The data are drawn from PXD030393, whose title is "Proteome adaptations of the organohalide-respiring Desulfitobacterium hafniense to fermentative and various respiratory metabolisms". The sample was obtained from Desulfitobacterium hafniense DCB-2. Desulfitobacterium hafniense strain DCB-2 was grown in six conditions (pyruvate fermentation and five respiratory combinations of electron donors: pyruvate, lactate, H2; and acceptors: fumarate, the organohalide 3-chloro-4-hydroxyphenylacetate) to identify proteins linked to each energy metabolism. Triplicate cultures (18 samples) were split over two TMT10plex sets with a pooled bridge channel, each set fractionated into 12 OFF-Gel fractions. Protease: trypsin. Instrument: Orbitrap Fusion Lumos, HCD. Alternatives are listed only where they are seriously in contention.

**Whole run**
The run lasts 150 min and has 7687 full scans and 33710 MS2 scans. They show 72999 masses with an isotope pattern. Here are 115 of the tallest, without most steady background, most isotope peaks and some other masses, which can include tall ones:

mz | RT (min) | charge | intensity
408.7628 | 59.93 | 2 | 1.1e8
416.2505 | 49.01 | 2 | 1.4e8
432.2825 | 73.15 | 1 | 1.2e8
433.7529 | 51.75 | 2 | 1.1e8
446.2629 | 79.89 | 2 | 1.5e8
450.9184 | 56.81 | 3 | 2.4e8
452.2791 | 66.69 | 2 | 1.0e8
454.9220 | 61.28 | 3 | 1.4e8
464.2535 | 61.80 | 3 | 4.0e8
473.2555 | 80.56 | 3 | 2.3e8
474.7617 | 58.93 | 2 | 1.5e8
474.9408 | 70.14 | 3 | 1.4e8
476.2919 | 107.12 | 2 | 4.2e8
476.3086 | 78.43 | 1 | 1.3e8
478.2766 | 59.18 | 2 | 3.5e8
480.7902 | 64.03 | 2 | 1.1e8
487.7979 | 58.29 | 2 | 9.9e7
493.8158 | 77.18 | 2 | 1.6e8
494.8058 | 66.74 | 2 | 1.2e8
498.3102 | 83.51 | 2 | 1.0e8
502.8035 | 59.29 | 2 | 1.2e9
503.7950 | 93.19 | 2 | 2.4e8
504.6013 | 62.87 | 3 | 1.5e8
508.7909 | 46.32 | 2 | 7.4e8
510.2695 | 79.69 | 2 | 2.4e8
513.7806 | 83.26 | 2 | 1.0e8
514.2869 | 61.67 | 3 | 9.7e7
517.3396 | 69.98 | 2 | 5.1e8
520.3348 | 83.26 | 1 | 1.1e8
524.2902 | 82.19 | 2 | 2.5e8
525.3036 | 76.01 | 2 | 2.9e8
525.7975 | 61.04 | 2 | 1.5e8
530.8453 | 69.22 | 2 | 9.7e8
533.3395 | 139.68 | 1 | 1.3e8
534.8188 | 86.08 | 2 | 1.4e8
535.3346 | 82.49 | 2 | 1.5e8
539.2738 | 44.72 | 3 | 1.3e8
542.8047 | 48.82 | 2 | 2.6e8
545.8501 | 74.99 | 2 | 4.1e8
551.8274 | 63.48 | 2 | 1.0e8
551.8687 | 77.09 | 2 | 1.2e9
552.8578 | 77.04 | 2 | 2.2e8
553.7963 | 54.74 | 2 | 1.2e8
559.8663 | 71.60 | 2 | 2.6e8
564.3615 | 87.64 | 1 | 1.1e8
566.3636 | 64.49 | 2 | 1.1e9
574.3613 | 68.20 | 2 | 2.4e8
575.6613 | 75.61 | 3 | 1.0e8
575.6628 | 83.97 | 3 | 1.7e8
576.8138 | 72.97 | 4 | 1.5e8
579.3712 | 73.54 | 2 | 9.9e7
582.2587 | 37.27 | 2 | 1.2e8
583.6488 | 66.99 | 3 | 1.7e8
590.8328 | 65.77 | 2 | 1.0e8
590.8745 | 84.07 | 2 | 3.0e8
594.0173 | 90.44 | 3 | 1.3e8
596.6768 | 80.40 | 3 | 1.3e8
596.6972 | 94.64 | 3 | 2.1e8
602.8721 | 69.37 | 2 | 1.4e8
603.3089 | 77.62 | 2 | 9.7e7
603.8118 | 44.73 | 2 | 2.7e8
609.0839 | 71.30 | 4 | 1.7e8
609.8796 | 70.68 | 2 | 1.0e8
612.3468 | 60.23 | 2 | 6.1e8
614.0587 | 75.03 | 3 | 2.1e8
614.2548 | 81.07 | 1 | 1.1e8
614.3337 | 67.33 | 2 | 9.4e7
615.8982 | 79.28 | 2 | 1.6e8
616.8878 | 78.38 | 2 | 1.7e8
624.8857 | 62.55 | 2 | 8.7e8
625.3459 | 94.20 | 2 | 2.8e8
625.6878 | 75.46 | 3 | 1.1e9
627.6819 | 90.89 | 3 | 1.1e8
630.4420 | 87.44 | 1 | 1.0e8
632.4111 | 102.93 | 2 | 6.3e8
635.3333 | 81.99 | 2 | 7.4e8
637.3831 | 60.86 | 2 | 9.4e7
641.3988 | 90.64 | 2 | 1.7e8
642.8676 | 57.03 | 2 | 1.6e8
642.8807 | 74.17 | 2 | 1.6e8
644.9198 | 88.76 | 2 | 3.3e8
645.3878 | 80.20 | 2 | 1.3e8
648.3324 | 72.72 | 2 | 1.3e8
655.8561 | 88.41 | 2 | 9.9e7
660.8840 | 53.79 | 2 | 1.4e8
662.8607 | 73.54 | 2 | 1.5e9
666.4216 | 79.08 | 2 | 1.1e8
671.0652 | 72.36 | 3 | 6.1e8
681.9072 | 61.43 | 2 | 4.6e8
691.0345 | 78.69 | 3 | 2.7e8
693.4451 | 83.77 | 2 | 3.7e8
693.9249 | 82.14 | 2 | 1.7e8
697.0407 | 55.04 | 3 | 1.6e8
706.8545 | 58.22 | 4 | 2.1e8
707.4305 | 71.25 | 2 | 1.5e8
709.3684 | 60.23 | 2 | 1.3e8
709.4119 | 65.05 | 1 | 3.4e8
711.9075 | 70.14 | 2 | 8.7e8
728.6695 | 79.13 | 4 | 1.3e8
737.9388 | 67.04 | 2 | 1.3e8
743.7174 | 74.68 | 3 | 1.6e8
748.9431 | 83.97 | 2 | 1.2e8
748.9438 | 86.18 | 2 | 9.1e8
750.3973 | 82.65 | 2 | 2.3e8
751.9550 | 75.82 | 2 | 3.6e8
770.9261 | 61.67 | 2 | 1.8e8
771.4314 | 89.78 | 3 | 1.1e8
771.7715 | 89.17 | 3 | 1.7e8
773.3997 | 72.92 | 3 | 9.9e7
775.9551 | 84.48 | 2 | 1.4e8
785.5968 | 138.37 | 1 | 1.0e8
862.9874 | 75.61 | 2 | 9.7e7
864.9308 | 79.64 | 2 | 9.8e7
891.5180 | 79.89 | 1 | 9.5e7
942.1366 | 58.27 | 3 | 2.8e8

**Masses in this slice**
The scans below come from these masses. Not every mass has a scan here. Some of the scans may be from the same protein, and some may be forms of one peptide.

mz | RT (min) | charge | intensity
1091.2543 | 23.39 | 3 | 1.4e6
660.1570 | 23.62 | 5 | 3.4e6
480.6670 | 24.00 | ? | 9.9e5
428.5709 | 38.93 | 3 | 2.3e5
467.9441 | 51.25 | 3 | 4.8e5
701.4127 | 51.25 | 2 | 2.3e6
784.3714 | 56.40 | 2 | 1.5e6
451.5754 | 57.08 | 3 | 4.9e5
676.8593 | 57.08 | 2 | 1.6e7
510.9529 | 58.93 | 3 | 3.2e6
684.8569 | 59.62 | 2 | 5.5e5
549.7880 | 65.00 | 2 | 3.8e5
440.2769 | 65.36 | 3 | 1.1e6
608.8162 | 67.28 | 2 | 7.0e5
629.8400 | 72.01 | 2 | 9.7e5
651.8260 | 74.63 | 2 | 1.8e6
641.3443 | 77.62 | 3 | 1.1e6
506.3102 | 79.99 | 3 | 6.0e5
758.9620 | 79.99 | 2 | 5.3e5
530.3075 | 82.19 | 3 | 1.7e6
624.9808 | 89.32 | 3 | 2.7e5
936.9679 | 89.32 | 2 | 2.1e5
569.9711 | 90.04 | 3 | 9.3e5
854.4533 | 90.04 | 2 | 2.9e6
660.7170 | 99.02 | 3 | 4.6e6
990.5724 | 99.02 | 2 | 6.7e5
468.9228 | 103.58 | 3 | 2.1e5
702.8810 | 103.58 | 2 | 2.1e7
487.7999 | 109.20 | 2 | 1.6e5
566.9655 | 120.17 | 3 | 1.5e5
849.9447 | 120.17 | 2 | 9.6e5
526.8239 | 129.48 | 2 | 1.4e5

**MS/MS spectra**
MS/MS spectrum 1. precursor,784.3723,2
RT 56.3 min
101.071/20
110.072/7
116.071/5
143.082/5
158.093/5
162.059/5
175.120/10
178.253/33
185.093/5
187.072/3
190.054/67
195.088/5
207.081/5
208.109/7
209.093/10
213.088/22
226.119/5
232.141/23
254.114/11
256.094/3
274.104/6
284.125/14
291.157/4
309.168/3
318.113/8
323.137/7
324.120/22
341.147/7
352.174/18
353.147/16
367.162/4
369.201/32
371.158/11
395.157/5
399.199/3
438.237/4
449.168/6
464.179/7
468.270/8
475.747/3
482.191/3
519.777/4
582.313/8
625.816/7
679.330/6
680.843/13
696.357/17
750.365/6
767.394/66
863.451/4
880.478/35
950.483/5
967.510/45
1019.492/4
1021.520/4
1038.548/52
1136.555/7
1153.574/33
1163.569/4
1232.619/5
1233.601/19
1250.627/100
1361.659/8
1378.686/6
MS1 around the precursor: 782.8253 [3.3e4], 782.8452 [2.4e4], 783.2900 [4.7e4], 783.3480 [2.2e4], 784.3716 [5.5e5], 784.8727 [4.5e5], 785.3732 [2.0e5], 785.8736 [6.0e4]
Fragment ions: 175.120 [y1], 232.141 [y2], 369.201 [y3], 468.270 [y4], 582.313 [y5], 696.357 [y6], 767.394 [y7], 880.478 [y8], 967.510 [y9], 1038.548 [y10], 519.777 [y10++], 1153.574 [y11], 1250.627 [y12], 625.816 [y12++], 1378.686 [y13], 190.054 [b1], 318.113 [b2], 158.093 [y1-NH3], 352.174 [y3-NH3], 679.330 [y6-NH3], 750.365 [y7-NH3], 863.451 [y8-NH3], 950.483 [y9-NH3], 475.747 [y9-NH3++], 1021.520 [y10-NH3], 1136.555 [y11-NH3], 1232.619 [y12-H2O], 1233.601 [y12-NH3], 1361.659 [y13-NH3], 680.843 [y13-H2O++], 254.114 [b2-CH4SO], 162.059 [a1], 185.093 [int(PD-CO)], 187.072 [int(DA)], 195.088 [int(HG)], 213.088 [int(PD)], 226.119 [int(QP)], 256.094 [int(DAS-H2O)], 274.104 [int(DAS)], 284.125 [int(PDA)], 341.147 [int(QPD)], 371.158 [int(PDAS)], 399.199 [int(ANNV)], 101.071 [imm. Q], 110.072 [imm. H]
Call: (+42.01)-M(+15.99)QPDASIANNVHGR (confident)
From: Efflux transporter, RND family, MFP subunit (Dhaf_1550, B8FP75)

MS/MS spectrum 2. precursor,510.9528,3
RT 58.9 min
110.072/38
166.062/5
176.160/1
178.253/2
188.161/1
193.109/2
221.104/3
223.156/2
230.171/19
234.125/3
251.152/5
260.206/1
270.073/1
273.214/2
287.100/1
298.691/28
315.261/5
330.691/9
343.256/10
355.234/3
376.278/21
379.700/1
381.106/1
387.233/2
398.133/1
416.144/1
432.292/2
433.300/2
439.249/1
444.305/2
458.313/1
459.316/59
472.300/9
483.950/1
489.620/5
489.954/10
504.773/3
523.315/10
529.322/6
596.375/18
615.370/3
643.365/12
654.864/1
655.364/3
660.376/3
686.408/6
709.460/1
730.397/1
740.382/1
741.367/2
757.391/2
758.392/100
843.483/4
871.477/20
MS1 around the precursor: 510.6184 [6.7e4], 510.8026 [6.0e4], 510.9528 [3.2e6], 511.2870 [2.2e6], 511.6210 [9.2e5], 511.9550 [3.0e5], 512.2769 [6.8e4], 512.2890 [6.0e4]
Fragment ions: 376.278 [y1], 523.315 [y2], 660.376 [y3], 330.691 [y3++], 387.233 [y4++], 343.256 [b1], 472.300 [b2], 529.322 [b3], 643.365 [b4], 758.392 [b5], 871.477 [b6], 504.773 [b7++], 459.316 [y2-CH4SO], 596.375 [y3-CH4SO], 298.691 [y3-CH4SO++], 709.460 [y4-CH4SO], 355.234 [y4-CH4SO++], 740.382 [b5-H2O], 741.367 [b5-NH3], 315.261 [a1], 444.305 [a2], 615.370 [a4], 730.397 [a5], 843.483 [a6], 489.620 [prec-CH4SO+++], 223.156 [int(IH-CO)], 251.152 [int(IH)], 287.100 [int(GND)], 416.144 [int(EGND)], 110.072 [imm. H], 230.171 [whole tag]
Call: (+229.16)-IEGNDIHM(+15.99)K(+229.16) (confident)
From: Formate dehydrogenase (Dhaf_1509, B8FP36)

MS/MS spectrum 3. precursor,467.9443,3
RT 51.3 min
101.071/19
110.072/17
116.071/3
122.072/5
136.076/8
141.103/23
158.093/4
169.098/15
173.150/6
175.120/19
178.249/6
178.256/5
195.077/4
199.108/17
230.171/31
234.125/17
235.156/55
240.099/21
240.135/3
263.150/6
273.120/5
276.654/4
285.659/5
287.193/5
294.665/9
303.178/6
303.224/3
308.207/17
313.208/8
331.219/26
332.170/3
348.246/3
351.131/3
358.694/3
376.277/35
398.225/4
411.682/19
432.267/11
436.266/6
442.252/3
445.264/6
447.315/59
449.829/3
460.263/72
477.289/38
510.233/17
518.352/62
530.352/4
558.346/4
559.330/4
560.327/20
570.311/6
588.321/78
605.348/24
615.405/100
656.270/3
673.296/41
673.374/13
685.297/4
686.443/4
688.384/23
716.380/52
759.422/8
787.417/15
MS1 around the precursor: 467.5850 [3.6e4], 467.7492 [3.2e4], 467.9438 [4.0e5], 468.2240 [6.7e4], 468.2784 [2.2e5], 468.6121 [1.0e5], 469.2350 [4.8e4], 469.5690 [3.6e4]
Fragment ions: 376.277 [y1], 447.315 [y2], 518.352 [y3], 615.405 [y4], 308.207 [y4++], 686.443 [y5], 331.219 [b1], 460.263 [b2], 588.321 [b3], 716.380 [b4], 787.417 [b5], 442.252 [b2-H2O], 570.311 [b3-H2O], 303.224 [a1], 432.267 [a2], 560.327 [a3], 688.384 [a4], 759.422 [a5], 141.103 [int(AP-CO)], 169.098 [int(AP)], 240.135 [int(APA)], 101.071 [imm. Q], 230.171 [whole tag]
Call: (+229.16)-TEQQAPAAK(+229.16) (confident)
From: Uncharacterized protein (Dhaf_0246, B8G0P5)

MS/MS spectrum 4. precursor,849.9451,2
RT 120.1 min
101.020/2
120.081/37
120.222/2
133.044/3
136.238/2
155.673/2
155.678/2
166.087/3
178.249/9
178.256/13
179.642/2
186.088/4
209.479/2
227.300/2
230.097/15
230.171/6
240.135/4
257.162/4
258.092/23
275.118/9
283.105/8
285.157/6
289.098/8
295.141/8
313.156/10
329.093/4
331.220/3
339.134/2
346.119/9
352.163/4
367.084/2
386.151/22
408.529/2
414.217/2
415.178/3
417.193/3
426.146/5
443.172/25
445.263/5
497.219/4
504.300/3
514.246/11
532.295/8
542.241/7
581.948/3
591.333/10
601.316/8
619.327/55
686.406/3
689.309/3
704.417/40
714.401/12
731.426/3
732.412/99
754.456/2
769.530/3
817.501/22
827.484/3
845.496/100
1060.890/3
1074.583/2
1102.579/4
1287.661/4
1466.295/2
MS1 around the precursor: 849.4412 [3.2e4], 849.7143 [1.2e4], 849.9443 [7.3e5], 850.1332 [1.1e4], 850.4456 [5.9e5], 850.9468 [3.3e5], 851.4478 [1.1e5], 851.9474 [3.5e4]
Fragment ions: 166.087 [y1], 313.156 [y2], 331.220 [b1], 445.263 [b3], 532.295 [b4], 619.327 [b5], 732.412 [b6], 845.496 [b7], 1102.579 [b9], 1287.661 [b11], 601.316 [b5-H2O], 714.401 [b6-H2O], 827.484 [b7-H2O], 504.300 [a4], 591.333 [a5], 704.417 [a6], 817.501 [a7], 1074.583 [a9], 186.088 [int(QG)], 230.097 [int(PC(+57.02)-CO)], 258.092 [int(PC(+57.02))], 285.157 [int(QGV)], 289.098 [int(C(+57.02)Q)], 346.119 [int(C(+57.02)QG)], 386.151 [int(PC(+57.02)Q)], 443.172 [int(PC(+57.02)QG)], 542.241 [int(PC(+57.02)QGV)], 689.309 [int(PC(+57.02)QGVF)], 120.081 [imm. F], 133.044 [imm. C(cam)], 230.171 [whole tag]
Call: (+229.16)-TGGSSLLPC(+57.02)QGVFF (confident)
From: FAD-dependent pyridine nucleotide-disulphide oxidoreductase (Dhaf_0851, B8FX28)

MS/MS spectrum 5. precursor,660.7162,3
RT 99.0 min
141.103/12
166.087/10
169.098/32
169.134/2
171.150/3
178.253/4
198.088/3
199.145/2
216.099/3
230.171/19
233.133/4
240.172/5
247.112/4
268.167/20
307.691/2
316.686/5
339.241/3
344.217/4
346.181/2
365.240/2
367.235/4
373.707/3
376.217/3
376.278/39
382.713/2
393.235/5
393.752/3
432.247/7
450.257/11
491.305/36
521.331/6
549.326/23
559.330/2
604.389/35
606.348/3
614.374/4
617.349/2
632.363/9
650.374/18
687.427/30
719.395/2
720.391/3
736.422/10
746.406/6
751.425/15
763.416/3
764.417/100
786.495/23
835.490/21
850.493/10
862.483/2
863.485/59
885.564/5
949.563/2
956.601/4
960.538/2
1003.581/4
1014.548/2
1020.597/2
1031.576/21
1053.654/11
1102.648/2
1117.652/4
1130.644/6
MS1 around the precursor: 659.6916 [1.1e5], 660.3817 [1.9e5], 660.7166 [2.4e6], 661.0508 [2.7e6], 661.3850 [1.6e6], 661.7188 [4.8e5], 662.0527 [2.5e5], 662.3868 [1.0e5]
Fragment ions: 376.278 [y1], 491.305 [y2], 604.389 [y3], 751.425 [y4], 376.217 [y4++], 850.493 [y5], 949.563 [y6], 1020.597 [y7], 1117.652 [y8], 559.330 [y8++], 393.235 [b1], 450.257 [b2], 549.326 [b3], 650.374 [b4], 764.417 [b5], 863.485 [b6], 960.538 [b7], 1031.576 [b8], 1130.644 [b9], 687.427 [y4-CH4SO], 344.217 [y4-CH4SO++], 786.495 [y5-CH4SO], 885.564 [y6-CH4SO], 956.601 [y7-CH4SO], 1003.581 [y7-NH3], 1053.654 [y8-CH4SO], 432.247 [b2-H2O], 632.363 [b4-H2O], 746.406 [b5-H2O], 1014.548 [b8-NH3], 365.240 [a1], 521.331 [a3], 736.422 [a5], 835.490 [a6], 1102.648 [a9], 141.103 [int(PA-CO)], 169.098 [int(PA)], 171.150 [int(VV-CO)], 198.088 [int(TN-H2O)], 199.145 [int(VV)], 216.099 [int(TN)], 247.112 [int(VM(+15.99))], 268.167 [int(VPA)], 346.181 [int(VVM(+15.99))], 367.235 [int(VPAV)], 230.171 [whole tag]
Call: (+229.16)-YGVTNVPAVVM(+15.99)LDK(+229.16) (confident)
From: FAD-dependent pyridine nucleotide-disulphide oxidoreductase (Dhaf_0851, B8FX28)

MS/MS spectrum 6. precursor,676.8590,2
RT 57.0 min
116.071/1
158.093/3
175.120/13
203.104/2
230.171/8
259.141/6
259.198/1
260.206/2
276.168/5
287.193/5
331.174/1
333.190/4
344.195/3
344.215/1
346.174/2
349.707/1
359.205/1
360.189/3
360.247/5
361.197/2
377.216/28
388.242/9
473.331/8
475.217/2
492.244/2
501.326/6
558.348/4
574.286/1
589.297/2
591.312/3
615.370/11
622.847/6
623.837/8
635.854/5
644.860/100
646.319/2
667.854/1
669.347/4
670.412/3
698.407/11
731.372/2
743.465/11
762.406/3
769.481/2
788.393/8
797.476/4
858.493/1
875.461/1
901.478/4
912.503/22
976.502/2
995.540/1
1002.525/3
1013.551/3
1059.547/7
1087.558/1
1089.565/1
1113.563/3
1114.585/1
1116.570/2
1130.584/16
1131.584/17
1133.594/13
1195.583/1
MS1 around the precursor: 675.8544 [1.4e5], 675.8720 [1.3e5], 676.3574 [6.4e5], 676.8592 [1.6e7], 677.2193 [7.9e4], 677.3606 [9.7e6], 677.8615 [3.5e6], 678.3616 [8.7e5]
Fragment ions: 175.120 [y1], 276.168 [y2], 377.216 [y3], 492.244 [y4], 591.312 [y5], 287.193 [b1], 388.242 [b2], 501.326 [b3], 558.348 [b4], 615.370 [b5], 762.406 [b6], 976.502 [b8], 158.093 [y1-NH3], 259.141 [y2-NH3], 359.205 [y3-H2O], 360.189 [y3-NH3], 475.217 [y4-NH3], 574.286 [y5-NH3], 731.372 [y7-CH4SO], 788.393 [y8-CH4SO], 901.478 [y9-CH4SO], 1002.525 [y10-CH4SO], 698.407 [b6-CH4SO], 797.476 [b7-CH4SO], 912.503 [b8-CH4SO], 1013.551 [b9-CH4SO], 1059.547 [b9-H2O], 259.198 [a1], 360.247 [a2], 473.331 [a3], 644.860 [prec-CH4SO++], 667.854 [prec-H2O++], 230.171 [whole tag]
Call: (+229.16)-GTIGGM(+15.99)VDTTR (confident)
From: FAD-dependent pyridine nucleotide-disulphide oxidoreductase (Dhaf_0851, B8FX28)

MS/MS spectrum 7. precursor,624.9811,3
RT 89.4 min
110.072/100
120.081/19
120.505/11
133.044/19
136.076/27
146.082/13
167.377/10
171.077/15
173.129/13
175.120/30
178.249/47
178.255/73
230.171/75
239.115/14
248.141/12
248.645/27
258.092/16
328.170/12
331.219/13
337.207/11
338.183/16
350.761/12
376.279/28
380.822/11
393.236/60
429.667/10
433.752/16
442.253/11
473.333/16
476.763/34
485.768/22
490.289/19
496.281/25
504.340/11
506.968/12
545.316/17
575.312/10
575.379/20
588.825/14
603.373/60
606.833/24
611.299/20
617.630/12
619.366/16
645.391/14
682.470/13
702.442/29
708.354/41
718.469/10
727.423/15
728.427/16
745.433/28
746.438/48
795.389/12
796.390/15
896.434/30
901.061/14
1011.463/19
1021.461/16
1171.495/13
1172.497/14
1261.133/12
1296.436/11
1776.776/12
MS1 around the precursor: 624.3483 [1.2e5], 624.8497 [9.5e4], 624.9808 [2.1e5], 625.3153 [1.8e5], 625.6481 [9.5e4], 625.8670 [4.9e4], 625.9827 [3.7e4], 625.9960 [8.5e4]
Fragment ions: 175.120 [y1], 338.183 [y2], 611.299 [y4], 708.354 [y5], 795.389 [y6], 896.434 [y7], 1011.463 [y8], 1171.495 [y9], 393.236 [b1], 490.289 [b2], 603.373 [b3], 702.442 [b4], 575.379 [a3], 133.044 [imm. C(cam)], 136.076 [imm. Y], 230.171 [whole tag], 1172.497 [y9 iso1]
Call: (+229.16)-YPIVC(+57.02)DTSPC(+57.02)LYR (confident)
From: D-lactate dehydrogenase (cytochrome) (Dhaf_3228, B8G1J4)

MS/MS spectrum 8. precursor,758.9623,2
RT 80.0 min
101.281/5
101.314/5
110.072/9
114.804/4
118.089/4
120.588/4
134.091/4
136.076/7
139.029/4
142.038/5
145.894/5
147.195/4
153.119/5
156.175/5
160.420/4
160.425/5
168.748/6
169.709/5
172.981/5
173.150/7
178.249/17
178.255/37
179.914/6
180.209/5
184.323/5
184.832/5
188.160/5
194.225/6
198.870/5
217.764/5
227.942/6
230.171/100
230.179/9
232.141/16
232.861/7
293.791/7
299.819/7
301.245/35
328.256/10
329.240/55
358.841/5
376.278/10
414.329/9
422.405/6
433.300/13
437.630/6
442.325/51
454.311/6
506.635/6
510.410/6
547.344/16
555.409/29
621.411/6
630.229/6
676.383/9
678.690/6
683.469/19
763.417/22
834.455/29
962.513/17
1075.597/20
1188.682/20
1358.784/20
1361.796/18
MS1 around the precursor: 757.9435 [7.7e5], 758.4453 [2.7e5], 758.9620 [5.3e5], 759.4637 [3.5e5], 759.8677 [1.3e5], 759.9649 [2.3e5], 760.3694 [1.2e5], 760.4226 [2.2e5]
Fragment ions: 376.278 [y1], 433.300 [y2], 547.344 [y3], 676.383 [y4], 763.417 [y5], 834.455 [y6], 962.513 [y7], 1075.597 [y8], 1188.682 [y9], 329.240 [b1], 442.325 [b2], 555.409 [b3], 683.469 [b4], 301.245 [a1], 414.329 [a2], 230.171 [whole tag]
Call: (+229.16)-VLLQASENGK(+229.16) (confident)
From: D-lactate dehydrogenase (cytochrome) (Dhaf_3228, B8G1J4)

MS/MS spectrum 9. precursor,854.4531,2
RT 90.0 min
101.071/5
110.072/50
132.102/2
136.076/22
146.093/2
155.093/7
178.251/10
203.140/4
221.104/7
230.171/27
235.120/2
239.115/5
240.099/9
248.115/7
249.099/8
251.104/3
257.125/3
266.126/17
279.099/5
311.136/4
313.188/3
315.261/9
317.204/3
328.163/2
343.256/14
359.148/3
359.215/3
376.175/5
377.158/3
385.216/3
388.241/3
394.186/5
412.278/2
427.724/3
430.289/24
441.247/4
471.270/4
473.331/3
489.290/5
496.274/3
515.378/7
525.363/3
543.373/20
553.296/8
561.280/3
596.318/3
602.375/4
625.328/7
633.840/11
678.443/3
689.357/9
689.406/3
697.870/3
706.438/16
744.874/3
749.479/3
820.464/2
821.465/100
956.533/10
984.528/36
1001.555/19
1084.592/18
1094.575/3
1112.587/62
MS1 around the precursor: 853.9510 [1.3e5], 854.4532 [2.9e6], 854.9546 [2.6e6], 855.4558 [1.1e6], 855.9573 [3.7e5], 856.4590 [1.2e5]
Fragment ions: 132.102 [y1], 203.140 [y2], 596.318 [y5], 343.256 [b1], 430.289 [b2], 543.373 [b3], 706.438 [b4], 821.465 [b5], 984.528 [b6], 1112.587 [b7], 625.328 [b8++], 689.357 [b9++], 313.188 [y3-H2O], 441.247 [y4-H2O], 412.278 [b2-H2O], 525.363 [b3-H2O], 1094.575 [b7-H2O], 744.874 [b10-NH3++], 315.261 [a1], 515.378 [a3], 678.443 [a4], 956.533 [a6], 1084.592 [a7], 251.104 [int(YD-CO)], 257.125 [int(QQ)], 266.126 [int(QH)], 279.099 [int(YD)], 328.163 [int(QQA)], 394.186 [int(QHQ)], 101.071 [imm. Q], 110.072 [imm. H], 136.076 [imm. Y], 230.171 [whole tag]
Call: (+229.16)-ISIYDYQHQQAL (confident)
From: Outer membrane efflux protein (Dhaf_4479, B8FWI2)

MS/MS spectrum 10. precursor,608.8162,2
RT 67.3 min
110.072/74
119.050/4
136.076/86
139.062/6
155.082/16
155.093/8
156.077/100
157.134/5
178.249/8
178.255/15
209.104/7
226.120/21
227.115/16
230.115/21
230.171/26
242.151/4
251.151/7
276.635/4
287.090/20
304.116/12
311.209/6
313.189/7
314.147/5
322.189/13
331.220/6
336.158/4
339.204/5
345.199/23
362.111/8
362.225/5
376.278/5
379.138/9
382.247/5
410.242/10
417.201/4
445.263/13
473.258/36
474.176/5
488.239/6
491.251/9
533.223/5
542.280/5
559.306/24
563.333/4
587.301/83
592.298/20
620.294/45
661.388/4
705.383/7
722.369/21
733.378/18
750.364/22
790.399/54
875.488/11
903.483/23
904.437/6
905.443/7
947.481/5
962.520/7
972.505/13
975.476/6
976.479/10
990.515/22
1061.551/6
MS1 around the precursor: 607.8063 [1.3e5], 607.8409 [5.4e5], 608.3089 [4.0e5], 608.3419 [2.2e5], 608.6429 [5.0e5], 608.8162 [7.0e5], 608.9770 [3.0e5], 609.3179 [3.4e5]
Fragment ions: 156.077 [y1], 227.115 [y2], 314.147 [y3], 331.220 [b1], 491.251 [b2], 620.294 [b3], 733.378 [b4], 790.399 [b5], 903.483 [b6], 990.515 [b7], 1061.551 [b8], 209.104 [y2-H2O], 972.505 [b7-H2O], 592.298 [a3], 705.383 [a4], 875.488 [a6], 962.520 [a7], 110.072 [imm. H], 230.171 [whole tag]
Call: (+229.16)-TC(+57.02)EIGLSAH (confident)
From: D-lactate dehydrogenase (cytochrome) (Dhaf_3228, B8G1J4)

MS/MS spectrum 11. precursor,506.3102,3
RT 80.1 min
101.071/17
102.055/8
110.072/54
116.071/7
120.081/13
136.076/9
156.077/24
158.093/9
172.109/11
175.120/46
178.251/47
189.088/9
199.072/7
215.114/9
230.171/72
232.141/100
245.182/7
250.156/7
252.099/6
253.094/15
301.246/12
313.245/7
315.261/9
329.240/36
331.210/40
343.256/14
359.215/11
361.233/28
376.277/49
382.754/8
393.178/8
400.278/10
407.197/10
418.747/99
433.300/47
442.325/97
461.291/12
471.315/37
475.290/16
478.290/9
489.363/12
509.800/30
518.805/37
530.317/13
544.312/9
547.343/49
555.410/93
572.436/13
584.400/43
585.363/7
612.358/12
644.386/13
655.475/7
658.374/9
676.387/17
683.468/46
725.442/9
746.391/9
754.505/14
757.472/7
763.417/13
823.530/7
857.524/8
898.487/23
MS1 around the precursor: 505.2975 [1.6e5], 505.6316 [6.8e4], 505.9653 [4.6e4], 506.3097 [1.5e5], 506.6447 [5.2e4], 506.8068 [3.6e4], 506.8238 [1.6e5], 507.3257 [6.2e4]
Same neutral mass as scan 8, at another charge and at about the same time. The peaks in common include scan 8's b2, b3, b4, y1, y2, y3, y4 and y5.
Fragment ions: 376.277 [y1], 433.300 [y2], 547.343 [y3], 676.387 [y4], 763.417 [y5], 329.240 [b1], 442.325 [b2], 555.410 [b3], 683.468 [b4], 754.505 [b5], 530.317 [y3-NH3], 658.374 [y4-H2O], 746.391 [y5-NH3], 823.530 [b6-H2O], 301.246 [a1], 655.475 [a4], 101.071 [imm. Q], 102.055 [imm. E], 230.171 [whole tag]
Call: (+229.16)-VLLQASENGK(+229.16) (confident)
From: D-lactate dehydrogenase (cytochrome) (Dhaf_3228, B8G1J4)

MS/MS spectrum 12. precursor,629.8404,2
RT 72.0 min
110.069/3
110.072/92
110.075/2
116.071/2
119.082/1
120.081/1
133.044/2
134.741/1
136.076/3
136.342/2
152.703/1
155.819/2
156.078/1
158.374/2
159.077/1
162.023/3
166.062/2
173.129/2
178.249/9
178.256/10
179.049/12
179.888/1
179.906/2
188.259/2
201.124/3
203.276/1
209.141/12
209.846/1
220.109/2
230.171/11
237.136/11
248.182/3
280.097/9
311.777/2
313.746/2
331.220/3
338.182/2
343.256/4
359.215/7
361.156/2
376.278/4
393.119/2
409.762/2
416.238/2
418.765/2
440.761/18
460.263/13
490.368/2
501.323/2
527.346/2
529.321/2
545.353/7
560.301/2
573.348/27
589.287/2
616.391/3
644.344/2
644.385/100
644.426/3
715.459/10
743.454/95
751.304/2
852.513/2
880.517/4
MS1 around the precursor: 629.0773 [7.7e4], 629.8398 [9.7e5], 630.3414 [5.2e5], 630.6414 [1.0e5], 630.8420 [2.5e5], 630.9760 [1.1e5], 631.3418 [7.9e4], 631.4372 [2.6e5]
Fragment ions: 179.049 [y1], 280.097 [y2], 359.215 [b1], 460.263 [b2], 573.348 [b3], 644.385 [b4], 743.454 [b5], 880.517 [b6], 440.761 [b6++], 361.156 [y3-H2O], 331.220 [a1], 545.353 [a3], 616.391 [a4], 715.459 [a5], 173.129 [int(VT-CO)], 201.124 [int(VT)], 209.141 [int(VH-CO)], 237.136 [int(VH)], 338.182 [int(HVT)], 110.072 [imm. H], 133.044 [imm. C(cam)], 230.171 [whole tag]
Call: (+229.16)-ETIAVHVTC(+57.02) (confident)
From: D-lactate dehydrogenase (cytochrome) (Dhaf_3228, B8G1J4)

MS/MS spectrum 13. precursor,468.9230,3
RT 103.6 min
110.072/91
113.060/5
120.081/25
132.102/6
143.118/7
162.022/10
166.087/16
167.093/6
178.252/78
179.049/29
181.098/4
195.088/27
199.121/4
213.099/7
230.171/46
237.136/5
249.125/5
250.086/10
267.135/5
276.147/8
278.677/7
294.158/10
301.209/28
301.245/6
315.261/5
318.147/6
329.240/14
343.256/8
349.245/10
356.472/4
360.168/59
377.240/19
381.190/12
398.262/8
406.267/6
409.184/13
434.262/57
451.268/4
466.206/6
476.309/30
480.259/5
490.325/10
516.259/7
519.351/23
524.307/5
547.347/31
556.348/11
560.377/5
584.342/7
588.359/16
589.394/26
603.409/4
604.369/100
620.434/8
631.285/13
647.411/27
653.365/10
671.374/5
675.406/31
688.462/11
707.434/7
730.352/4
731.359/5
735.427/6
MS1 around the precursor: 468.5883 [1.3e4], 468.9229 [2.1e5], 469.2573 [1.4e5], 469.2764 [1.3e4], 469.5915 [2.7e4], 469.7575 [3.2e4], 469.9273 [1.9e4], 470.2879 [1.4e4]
Fragment ions: 166.087 [y1], 360.168 [y3], 516.259 [y5], 631.285 [y6], 730.352 [y7], 377.240 [b1], 434.262 [b2], 547.347 [b3], 604.369 [b4], 675.406 [b5], 349.245 [a1], 406.267 [a2], 519.351 [a3], 647.411 [a5], 167.093 [int(HG-CO)], 195.088 [int(HG)], 237.136 [int(VH)], 294.158 [int(GVH)], 409.184 [int(DGVH)], 110.072 [imm. H], 120.081 [imm. F], 230.171 [whole tag]
Call: (+229.16)-FGLGAVDGVHGF (confident)
From: D-lactate dehydrogenase (cytochrome) (Dhaf_3228, B8G1J4)

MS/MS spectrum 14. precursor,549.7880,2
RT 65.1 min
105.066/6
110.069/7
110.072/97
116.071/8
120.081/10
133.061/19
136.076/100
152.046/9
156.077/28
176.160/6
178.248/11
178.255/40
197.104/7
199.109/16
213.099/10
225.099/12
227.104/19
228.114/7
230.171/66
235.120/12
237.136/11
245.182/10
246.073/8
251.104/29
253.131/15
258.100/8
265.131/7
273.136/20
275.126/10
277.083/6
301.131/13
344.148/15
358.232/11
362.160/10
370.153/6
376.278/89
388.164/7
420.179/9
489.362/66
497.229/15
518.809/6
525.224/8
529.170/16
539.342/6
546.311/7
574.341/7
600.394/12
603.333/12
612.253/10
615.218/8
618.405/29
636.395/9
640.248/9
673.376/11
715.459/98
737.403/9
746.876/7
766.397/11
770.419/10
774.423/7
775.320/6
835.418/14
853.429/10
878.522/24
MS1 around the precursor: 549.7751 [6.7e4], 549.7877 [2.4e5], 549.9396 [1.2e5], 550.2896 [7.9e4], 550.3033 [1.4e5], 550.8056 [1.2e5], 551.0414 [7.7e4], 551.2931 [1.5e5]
Fragment ions: 133.061 [y1], 546.311 [b3], 603.333 [b4], 766.397 [b5], 853.429 [b6], 835.418 [b6-H2O], 136.076 [imm. Y], 230.171 [whole tag]
Call: (+229.16)-NTTGYSIN (likely)
From: D-lactate dehydrogenase (cytochrome) (Dhaf_3228, B8G1J4), if the peptide is right

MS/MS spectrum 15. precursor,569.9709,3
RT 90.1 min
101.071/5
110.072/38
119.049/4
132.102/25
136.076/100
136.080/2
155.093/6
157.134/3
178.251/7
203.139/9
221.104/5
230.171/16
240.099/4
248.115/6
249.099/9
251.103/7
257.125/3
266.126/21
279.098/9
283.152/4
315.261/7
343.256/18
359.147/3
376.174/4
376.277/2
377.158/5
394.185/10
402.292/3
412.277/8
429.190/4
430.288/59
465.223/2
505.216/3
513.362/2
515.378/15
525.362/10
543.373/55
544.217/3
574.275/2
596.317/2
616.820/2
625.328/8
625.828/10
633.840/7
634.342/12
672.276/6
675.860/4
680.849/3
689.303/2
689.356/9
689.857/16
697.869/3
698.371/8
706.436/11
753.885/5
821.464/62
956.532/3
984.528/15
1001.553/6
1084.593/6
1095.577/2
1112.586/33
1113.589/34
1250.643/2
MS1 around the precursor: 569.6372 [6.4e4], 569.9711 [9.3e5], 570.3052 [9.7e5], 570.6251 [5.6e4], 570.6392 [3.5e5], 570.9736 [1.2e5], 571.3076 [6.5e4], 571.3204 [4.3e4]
The same neutral mass as scan 9, at another charge and at about the same time. The peaks in common include scan 9's b5, b6, b7, b8++, b9++, y1, y2 and y5.
Fragment ions: 132.102 [y1], 203.139 [y2], 596.317 [y5], 343.256 [b1], 430.288 [b2], 543.373 [b3], 706.436 [b4], 821.464 [b5], 984.528 [b6], 1112.586 [b7], 625.328 [b8++], 689.356 [b9++], 412.277 [b2-H2O], 525.362 [b3-H2O], 616.820 [b8-NH3++], 680.849 [b9-NH3++], 315.261 [a1], 402.292 [a2], 515.378 [a3], 956.532 [a6], 1084.593 [a7], 251.103 [int(YD-CO)], 257.125 [int(QQ)], 266.126 [int(QH)], 279.098 [int(YD)], 394.185 [int(QHQ)], 429.190 [int(YQH)], 465.223 [int(HQQA)], 544.217 [int(DYQH)], 101.071 [imm. Q], 110.072 [imm. H], 136.076 [imm. Y], 230.171 [whole tag], 625.828 [b8++ iso1], 1113.589 [b7 iso1]
Call: (+229.16)-ISIYDYQHQQAL (confident)
From: Outer membrane efflux protein (Dhaf_4479, B8FWI2)

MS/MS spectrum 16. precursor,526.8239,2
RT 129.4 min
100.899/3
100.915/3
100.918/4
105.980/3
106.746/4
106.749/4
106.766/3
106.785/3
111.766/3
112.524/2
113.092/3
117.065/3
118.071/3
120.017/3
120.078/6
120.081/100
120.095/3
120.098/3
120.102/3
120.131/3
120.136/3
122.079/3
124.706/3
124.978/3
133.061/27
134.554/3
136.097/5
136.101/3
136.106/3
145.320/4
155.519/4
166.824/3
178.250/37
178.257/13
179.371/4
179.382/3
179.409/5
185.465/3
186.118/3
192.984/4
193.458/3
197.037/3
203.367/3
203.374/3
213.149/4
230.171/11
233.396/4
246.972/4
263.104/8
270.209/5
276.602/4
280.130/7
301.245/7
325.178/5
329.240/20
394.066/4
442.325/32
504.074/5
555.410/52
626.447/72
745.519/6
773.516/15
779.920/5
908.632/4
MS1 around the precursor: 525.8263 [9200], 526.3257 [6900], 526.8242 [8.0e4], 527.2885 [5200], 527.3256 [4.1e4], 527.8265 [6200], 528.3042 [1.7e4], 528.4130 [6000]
Fragment ions: 133.061 [y1], 280.130 [y2], 329.240 [b1], 442.325 [b2], 555.410 [b3], 626.447 [b4], 773.516 [b5], 263.104 [y2-NH3], 301.245 [a1], 745.519 [a5], 120.081 [imm. F], 230.171 [whole tag]
Call: (+229.16)-VLLAFFN (confident)
From: FAD-dependent pyridine nucleotide-disulphide oxidoreductase (Dhaf_0851, B8FX28)

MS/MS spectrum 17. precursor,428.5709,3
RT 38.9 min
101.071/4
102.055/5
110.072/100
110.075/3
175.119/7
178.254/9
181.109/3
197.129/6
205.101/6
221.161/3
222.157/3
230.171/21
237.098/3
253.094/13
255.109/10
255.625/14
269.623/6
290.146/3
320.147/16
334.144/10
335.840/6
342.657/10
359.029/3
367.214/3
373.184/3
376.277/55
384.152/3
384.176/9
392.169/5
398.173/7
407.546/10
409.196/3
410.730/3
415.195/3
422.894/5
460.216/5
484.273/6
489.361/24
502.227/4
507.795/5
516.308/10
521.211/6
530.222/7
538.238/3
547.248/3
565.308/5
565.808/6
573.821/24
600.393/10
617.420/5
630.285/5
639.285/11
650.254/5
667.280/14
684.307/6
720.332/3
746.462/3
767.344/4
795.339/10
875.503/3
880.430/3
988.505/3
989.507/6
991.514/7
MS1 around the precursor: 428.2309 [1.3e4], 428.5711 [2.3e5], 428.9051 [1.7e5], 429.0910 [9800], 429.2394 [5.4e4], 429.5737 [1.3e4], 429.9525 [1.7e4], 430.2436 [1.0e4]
Fragment ions: 376.277 [y1], 489.361 [y2], 617.420 [y3], 746.462 [y4], 875.503 [y5], 516.308 [y6++], 573.821 [y7++], 253.094 [b2], 409.196 [b3], 205.101 [b3++], 538.238 [b4], 269.623 [b4++], 667.280 [b5], 334.144 [b5++], 795.339 [b6], 398.173 [b6++], 600.393 [y3-NH3], 507.795 [y6-NH3++], 565.308 [y7-NH3++], 392.169 [b3-NH3], 521.211 [b4-NH3], 650.254 [b5-NH3], 639.285 [a5], 767.344 [a6], 422.894 [prec-NH3+++], 415.195 [int(REE)], 530.222 [int(DREE)], 101.071 [imm. Q], 102.055 [imm. E], 110.072 [imm. H], 230.171 [whole tag], 565.808 [y7-NH3++ iso1]
Call: HDREEQLK(+229.16) (confident)
From: Outer membrane efflux protein (Dhaf_4479, B8FWI2)

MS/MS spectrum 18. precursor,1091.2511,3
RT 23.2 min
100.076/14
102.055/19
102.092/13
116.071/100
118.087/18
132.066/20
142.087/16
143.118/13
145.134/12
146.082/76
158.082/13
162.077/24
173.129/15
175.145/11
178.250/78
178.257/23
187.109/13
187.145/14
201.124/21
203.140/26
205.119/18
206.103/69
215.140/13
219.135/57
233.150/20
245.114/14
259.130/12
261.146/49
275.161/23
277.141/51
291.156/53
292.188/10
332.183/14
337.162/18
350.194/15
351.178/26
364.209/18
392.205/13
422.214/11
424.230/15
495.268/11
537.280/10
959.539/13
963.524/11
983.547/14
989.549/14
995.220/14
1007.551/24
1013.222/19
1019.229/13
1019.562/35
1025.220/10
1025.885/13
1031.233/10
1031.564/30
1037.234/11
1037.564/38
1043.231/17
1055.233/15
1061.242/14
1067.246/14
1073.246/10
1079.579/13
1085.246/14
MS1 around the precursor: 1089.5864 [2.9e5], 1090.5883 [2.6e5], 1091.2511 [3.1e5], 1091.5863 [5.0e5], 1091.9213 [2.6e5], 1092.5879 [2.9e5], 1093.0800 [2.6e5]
Fragment ions: nothing assigned
Call: not identified

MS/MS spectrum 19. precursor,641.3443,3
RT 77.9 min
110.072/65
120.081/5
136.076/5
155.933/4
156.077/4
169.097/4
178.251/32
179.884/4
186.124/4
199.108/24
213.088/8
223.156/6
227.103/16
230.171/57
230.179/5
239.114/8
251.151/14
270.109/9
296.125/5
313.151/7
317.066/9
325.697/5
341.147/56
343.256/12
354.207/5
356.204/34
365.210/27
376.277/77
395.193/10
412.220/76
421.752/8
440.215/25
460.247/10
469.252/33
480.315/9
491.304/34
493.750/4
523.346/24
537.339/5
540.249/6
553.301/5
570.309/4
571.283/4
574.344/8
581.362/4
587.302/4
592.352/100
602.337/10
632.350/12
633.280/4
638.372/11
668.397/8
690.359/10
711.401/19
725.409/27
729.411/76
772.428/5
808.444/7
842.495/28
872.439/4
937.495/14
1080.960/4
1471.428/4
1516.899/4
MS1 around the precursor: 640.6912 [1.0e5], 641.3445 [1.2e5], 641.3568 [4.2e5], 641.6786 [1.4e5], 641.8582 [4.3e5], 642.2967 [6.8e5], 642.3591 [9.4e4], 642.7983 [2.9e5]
Fragment ions: 376.277 [y1], 523.346 [y2], 638.372 [y3], 872.439 [y5], 343.256 [b1], 480.315 [b2], 581.362 [b3], 668.397 [b4], 725.409 [b5], 937.495 [b7], 469.252 [b7++], 808.444 [y5-CH4SO], 325.697 [b4-H2O++], 354.207 [b5-H2O++], 460.247 [b7-H2O++], 270.109 [int(GPD)], 110.072 [imm. H], 120.081 [imm. F], 230.171 [whole tag]
Call: (+229.16)-IHTSGPDLM(+15.99)SDFK(+229.16) (confident)
From: FAD-dependent pyridine nucleotide-disulphide oxidoreductase (Dhaf_0851, B8FX28)

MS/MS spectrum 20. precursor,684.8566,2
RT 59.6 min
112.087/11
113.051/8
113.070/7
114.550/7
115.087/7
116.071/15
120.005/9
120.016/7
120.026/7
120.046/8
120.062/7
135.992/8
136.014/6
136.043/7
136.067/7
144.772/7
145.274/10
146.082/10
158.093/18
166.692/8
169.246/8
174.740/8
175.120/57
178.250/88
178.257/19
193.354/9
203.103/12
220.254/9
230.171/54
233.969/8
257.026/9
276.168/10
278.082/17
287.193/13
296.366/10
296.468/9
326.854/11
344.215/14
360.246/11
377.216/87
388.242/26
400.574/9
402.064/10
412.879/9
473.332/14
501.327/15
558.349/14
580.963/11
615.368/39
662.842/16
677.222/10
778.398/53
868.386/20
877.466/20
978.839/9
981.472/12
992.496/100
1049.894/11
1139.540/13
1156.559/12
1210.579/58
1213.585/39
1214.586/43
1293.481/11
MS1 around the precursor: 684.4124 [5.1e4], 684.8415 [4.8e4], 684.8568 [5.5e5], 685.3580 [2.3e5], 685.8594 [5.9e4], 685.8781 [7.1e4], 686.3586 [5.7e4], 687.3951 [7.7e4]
Against scan 6, this peptide measures about 16.00 Da heavier. Shared peaks include scan 6's b1, b2, b3, b4, b5, y1, y2 and y3. Moved by the same mass: scan 6's b6 to 778.398, b8 to 992.496.
Fragment ions: 175.120 [y1], 276.168 [y2], 377.216 [y3], 868.386 [y8], 981.472 [y9], 287.193 [b1], 388.242 [b2], 501.327 [b3], 558.349 [b4], 615.368 [b5], 778.398 [b6], 877.466 [b7], 992.496 [b8], 158.093 [y1-NH3], 360.246 [a2], 473.332 [a3], 203.103 [int(TT)], 278.082 [int(GGM(+31.99))], 112.087 [imm. R-NH3], 230.171 [whole tag]
Call: (+229.16)-GTIGGM(+31.99)VDTTR (probable)
From: FAD-dependent pyridine nucleotide-disulphide oxidoreductase (Dhaf_0851, B8FX28)

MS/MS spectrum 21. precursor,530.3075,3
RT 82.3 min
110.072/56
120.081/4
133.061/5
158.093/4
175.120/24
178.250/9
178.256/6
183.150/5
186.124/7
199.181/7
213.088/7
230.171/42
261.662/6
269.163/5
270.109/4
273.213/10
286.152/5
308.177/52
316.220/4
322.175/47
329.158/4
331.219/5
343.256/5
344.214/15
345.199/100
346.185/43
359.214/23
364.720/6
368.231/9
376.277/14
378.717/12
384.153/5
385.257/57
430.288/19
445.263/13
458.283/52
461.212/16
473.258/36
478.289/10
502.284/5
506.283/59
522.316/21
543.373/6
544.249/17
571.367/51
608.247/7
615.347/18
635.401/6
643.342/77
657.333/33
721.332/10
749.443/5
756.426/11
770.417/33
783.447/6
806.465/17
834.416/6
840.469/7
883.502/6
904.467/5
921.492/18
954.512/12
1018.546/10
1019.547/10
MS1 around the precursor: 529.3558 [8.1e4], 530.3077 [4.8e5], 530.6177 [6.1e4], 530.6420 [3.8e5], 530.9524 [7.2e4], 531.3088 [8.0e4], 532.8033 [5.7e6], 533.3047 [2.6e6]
Fragment ions: 175.120 [y1], 385.257 [y3], 522.316 [y4], 261.662 [y4++], 635.401 [y5], 749.443 [y6], 806.465 [y7], 921.492 [y8], 1018.546 [y9], 345.199 [b1], 458.283 [b2], 571.367 [b3], 783.447 [b5], 840.469 [b6], 954.512 [b7], 158.093 [y1-NH3], 368.231 [y3-NH3], 904.467 [y8-NH3], 430.288 [a2], 543.373 [a3], 213.088 [int(PN(+0.98))], 270.109 [int(PN(+0.98)G)], 384.153 [int(PN(+0.98)GN)], 110.072 [imm. H], 230.171 [whole tag], 1019.547 [y9 iso1]
Call: (+229.16)-DILPN(+0.98)GNLHPIR (confident)
From: Ppx/GppA phosphatase (Dhaf_2105, B8FS03)

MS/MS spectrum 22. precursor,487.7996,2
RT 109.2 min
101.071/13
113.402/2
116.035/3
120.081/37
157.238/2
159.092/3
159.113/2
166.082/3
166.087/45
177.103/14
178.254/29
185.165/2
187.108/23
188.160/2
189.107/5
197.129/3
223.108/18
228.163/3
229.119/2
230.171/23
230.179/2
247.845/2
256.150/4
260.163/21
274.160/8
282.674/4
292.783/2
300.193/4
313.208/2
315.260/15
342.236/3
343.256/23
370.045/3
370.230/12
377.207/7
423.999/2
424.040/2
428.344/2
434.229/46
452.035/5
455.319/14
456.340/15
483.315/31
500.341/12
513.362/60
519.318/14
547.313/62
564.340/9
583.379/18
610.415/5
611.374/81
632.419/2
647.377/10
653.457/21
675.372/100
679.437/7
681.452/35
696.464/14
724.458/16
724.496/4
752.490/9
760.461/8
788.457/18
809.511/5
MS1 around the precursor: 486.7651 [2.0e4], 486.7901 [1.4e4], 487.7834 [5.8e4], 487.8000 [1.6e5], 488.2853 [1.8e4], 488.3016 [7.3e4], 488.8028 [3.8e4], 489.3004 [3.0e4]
Fragment ions: 166.087 [y1], 223.108 [y2], 343.256 [b1], 456.340 [b2], 513.362 [b3], 610.415 [b4], 681.452 [b5], 752.490 [b6], 809.511 [b7], 315.260 [a1], 428.344 [a2], 653.457 [a5], 724.496 [a6], 120.081 [imm. F], 230.171 [whole tag]
Call: (+229.16)-ILGPAAGF (confident)
From: Coenzyme A biosynthesis bifunctional protein CoaBC (coaBC, B8FSC0)

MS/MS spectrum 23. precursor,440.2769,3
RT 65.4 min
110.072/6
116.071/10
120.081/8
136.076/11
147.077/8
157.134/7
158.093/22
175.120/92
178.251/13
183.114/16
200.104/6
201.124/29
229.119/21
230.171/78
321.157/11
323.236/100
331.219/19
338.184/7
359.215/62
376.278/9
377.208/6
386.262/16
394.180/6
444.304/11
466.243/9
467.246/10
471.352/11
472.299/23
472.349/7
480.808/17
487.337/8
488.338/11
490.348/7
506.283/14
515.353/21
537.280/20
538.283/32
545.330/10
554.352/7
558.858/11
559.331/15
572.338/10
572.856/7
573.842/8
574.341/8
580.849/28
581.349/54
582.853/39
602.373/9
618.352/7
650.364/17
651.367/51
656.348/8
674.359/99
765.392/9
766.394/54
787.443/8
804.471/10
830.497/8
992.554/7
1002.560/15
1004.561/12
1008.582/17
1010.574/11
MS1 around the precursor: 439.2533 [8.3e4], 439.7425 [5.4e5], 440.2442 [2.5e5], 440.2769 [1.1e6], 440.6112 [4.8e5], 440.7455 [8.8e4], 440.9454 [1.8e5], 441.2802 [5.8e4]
Fragment ions: 175.120 [y1], 323.236 [y3++], 480.808 [y6++], 359.215 [b1], 472.299 [b2], 559.331 [b3], 674.359 [b4], 787.443 [b5], 572.856 [b6++], 158.093 [y1-NH3], 515.353 [y2-NH3], 830.497 [y5-NH3], 656.348 [b4-H2O], 331.219 [a1], 444.304 [a2], 230.171 [whole tag]
Call: (+229.16)-EISDLK(+229.16)R (confident)
From: D-lactate dehydrogenase (cytochrome) (Dhaf_3228, B8G1J4)

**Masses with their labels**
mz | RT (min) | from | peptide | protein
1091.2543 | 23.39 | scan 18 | unknown | -
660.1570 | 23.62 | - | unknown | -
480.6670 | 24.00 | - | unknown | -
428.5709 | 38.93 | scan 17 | HDREEQLK(+229.16) | Outer membrane efflux protein (B8FWI2)
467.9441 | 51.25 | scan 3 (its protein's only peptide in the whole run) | (+229.16)-TEQQAPAAK(+229.16) | Uncharacterized protein (B8G0P5) (rests on one peptide)
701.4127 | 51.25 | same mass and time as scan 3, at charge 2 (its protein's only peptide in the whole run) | (+229.16)-TEQQAPAAK(+229.16) | Uncharacterized protein (B8G0P5) (rests on one peptide)
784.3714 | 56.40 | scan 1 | (+42.01)-M(+15.99)QPDASIANNVHGR | Efflux transporter, RND family, MFP subunit (B8FP75)
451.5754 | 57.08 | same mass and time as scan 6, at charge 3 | (+229.16)-GTIGGM(+15.99)VDTTR | FAD-dependent pyridine nucleotide-disulphide oxidoreductase (B8FX28)
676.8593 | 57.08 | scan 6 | (+229.16)-GTIGGM(+15.99)VDTTR | FAD-dependent pyridine nucleotide-disulphide oxidoreductase (B8FX28)
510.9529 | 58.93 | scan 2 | (+229.16)-IEGNDIHM(+15.99)K(+229.16) | Formate dehydrogenase (B8FP36)
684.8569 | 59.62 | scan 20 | (+229.16)-GTIGGM(+31.99)VDTTR | FAD-dependent pyridine nucleotide-disulphide oxidoreductase (B8FX28)
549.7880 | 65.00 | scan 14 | (+229.16)-NTTGYSIN (uncertain) | D-lactate dehydrogenase (cytochrome) (B8G1J4), if the peptide is right
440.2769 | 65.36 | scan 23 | (+229.16)-EISDLK(+229.16)R | D-lactate dehydrogenase (cytochrome) (B8G1J4)
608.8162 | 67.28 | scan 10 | (+229.16)-TC(+57.02)EIGLSAH | D-lactate dehydrogenase (cytochrome) (B8G1J4)
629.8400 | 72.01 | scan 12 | (+229.16)-ETIAVHVTC(+57.02) | D-lactate dehydrogenase (cytochrome) (B8G1J4)
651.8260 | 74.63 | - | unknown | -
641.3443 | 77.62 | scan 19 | (+229.16)-IHTSGPDLM(+15.99)SDFK(+229.16) | FAD-dependent pyridine nucleotide-disulphide oxidoreductase (B8FX28)
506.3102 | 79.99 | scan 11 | (+229.16)-VLLQASENGK(+229.16) | D-lactate dehydrogenase (cytochrome) (B8G1J4)
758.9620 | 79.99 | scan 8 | (+229.16)-VLLQASENGK(+229.16) | D-lactate dehydrogenase (cytochrome) (B8G1J4)
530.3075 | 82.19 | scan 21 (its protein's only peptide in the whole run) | (+229.16)-DILPN(+0.98)GNLHPIR | Ppx/GppA phosphatase (B8FS03) (rests on one peptide)
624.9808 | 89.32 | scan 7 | (+229.16)-YPIVC(+57.02)DTSPC(+57.02)LYR | D-lactate dehydrogenase (cytochrome) (B8G1J4)
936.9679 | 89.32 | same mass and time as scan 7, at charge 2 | (+229.16)-YPIVC(+57.02)DTSPC(+57.02)LYR | D-lactate dehydrogenase (cytochrome) (B8G1J4)
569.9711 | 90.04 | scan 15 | (+229.16)-ISIYDYQHQQAL | Outer membrane efflux protein (B8FWI2)
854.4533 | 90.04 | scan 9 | (+229.16)-ISIYDYQHQQAL | Outer membrane efflux protein (B8FWI2)
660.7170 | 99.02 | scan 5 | (+229.16)-YGVTNVPAVVM(+15.99)LDK(+229.16) | FAD-dependent pyridine nucleotide-disulphide oxidoreductase (B8FX28)
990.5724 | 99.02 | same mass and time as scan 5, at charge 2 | (+229.16)-YGVTNVPAVVM(+15.99)LDK(+229.16) | FAD-dependent pyridine nucleotide-disulphide oxidoreductase (B8FX28)
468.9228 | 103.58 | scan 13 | (+229.16)-FGLGAVDGVHGF | D-lactate dehydrogenase (cytochrome) (B8G1J4)
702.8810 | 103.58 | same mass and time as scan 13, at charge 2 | (+229.16)-FGLGAVDGVHGF | D-lactate dehydrogenase (cytochrome) (B8G1J4)
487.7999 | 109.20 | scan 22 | (+229.16)-ILGPAAGF | coaBC
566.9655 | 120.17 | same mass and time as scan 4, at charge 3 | (+229.16)-TGGSSLLPC(+57.02)QGVFF | FAD-dependent pyridine nucleotide-disulphide oxidoreductase (B8FX28)
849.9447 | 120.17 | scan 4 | (+229.16)-TGGSSLLPC(+57.02)QGVFF | FAD-dependent pyridine nucleotide-disulphide oxidoreductase (B8FX28)
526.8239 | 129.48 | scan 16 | (+229.16)-VLLAFFN | FAD-dependent pyridine nucleotide-disulphide oxidoreductase (B8FX28)

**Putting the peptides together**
- Scans 4, 5, 6, 16, 19 and 20: 5 peptides of FAD-dependent pyridine nucleotide-disulphide oxidoreductase (Dhaf_0851, B8FX28). These scans cover residues 36-46, 55-67, 224-237, 323-329 and 370-383 of its 406 residues.
- Scans 7, 8, 10, 11, 12, 13 and 23: 6 peptides of D-lactate dehydrogenase (cytochrome) (Dhaf_3228, B8G1J4). These scans cover residues 601-607, 682-693, 818-840, 873-881 and 950-958 of its 978 residues. Scan 14 may belong here too.
- Scans 9, 15 and 17: 2 peptides of Outer membrane efflux protein (Dhaf_4479, B8FWI2). These scans cover residues 90-101 and 135-142 of its 395 residues.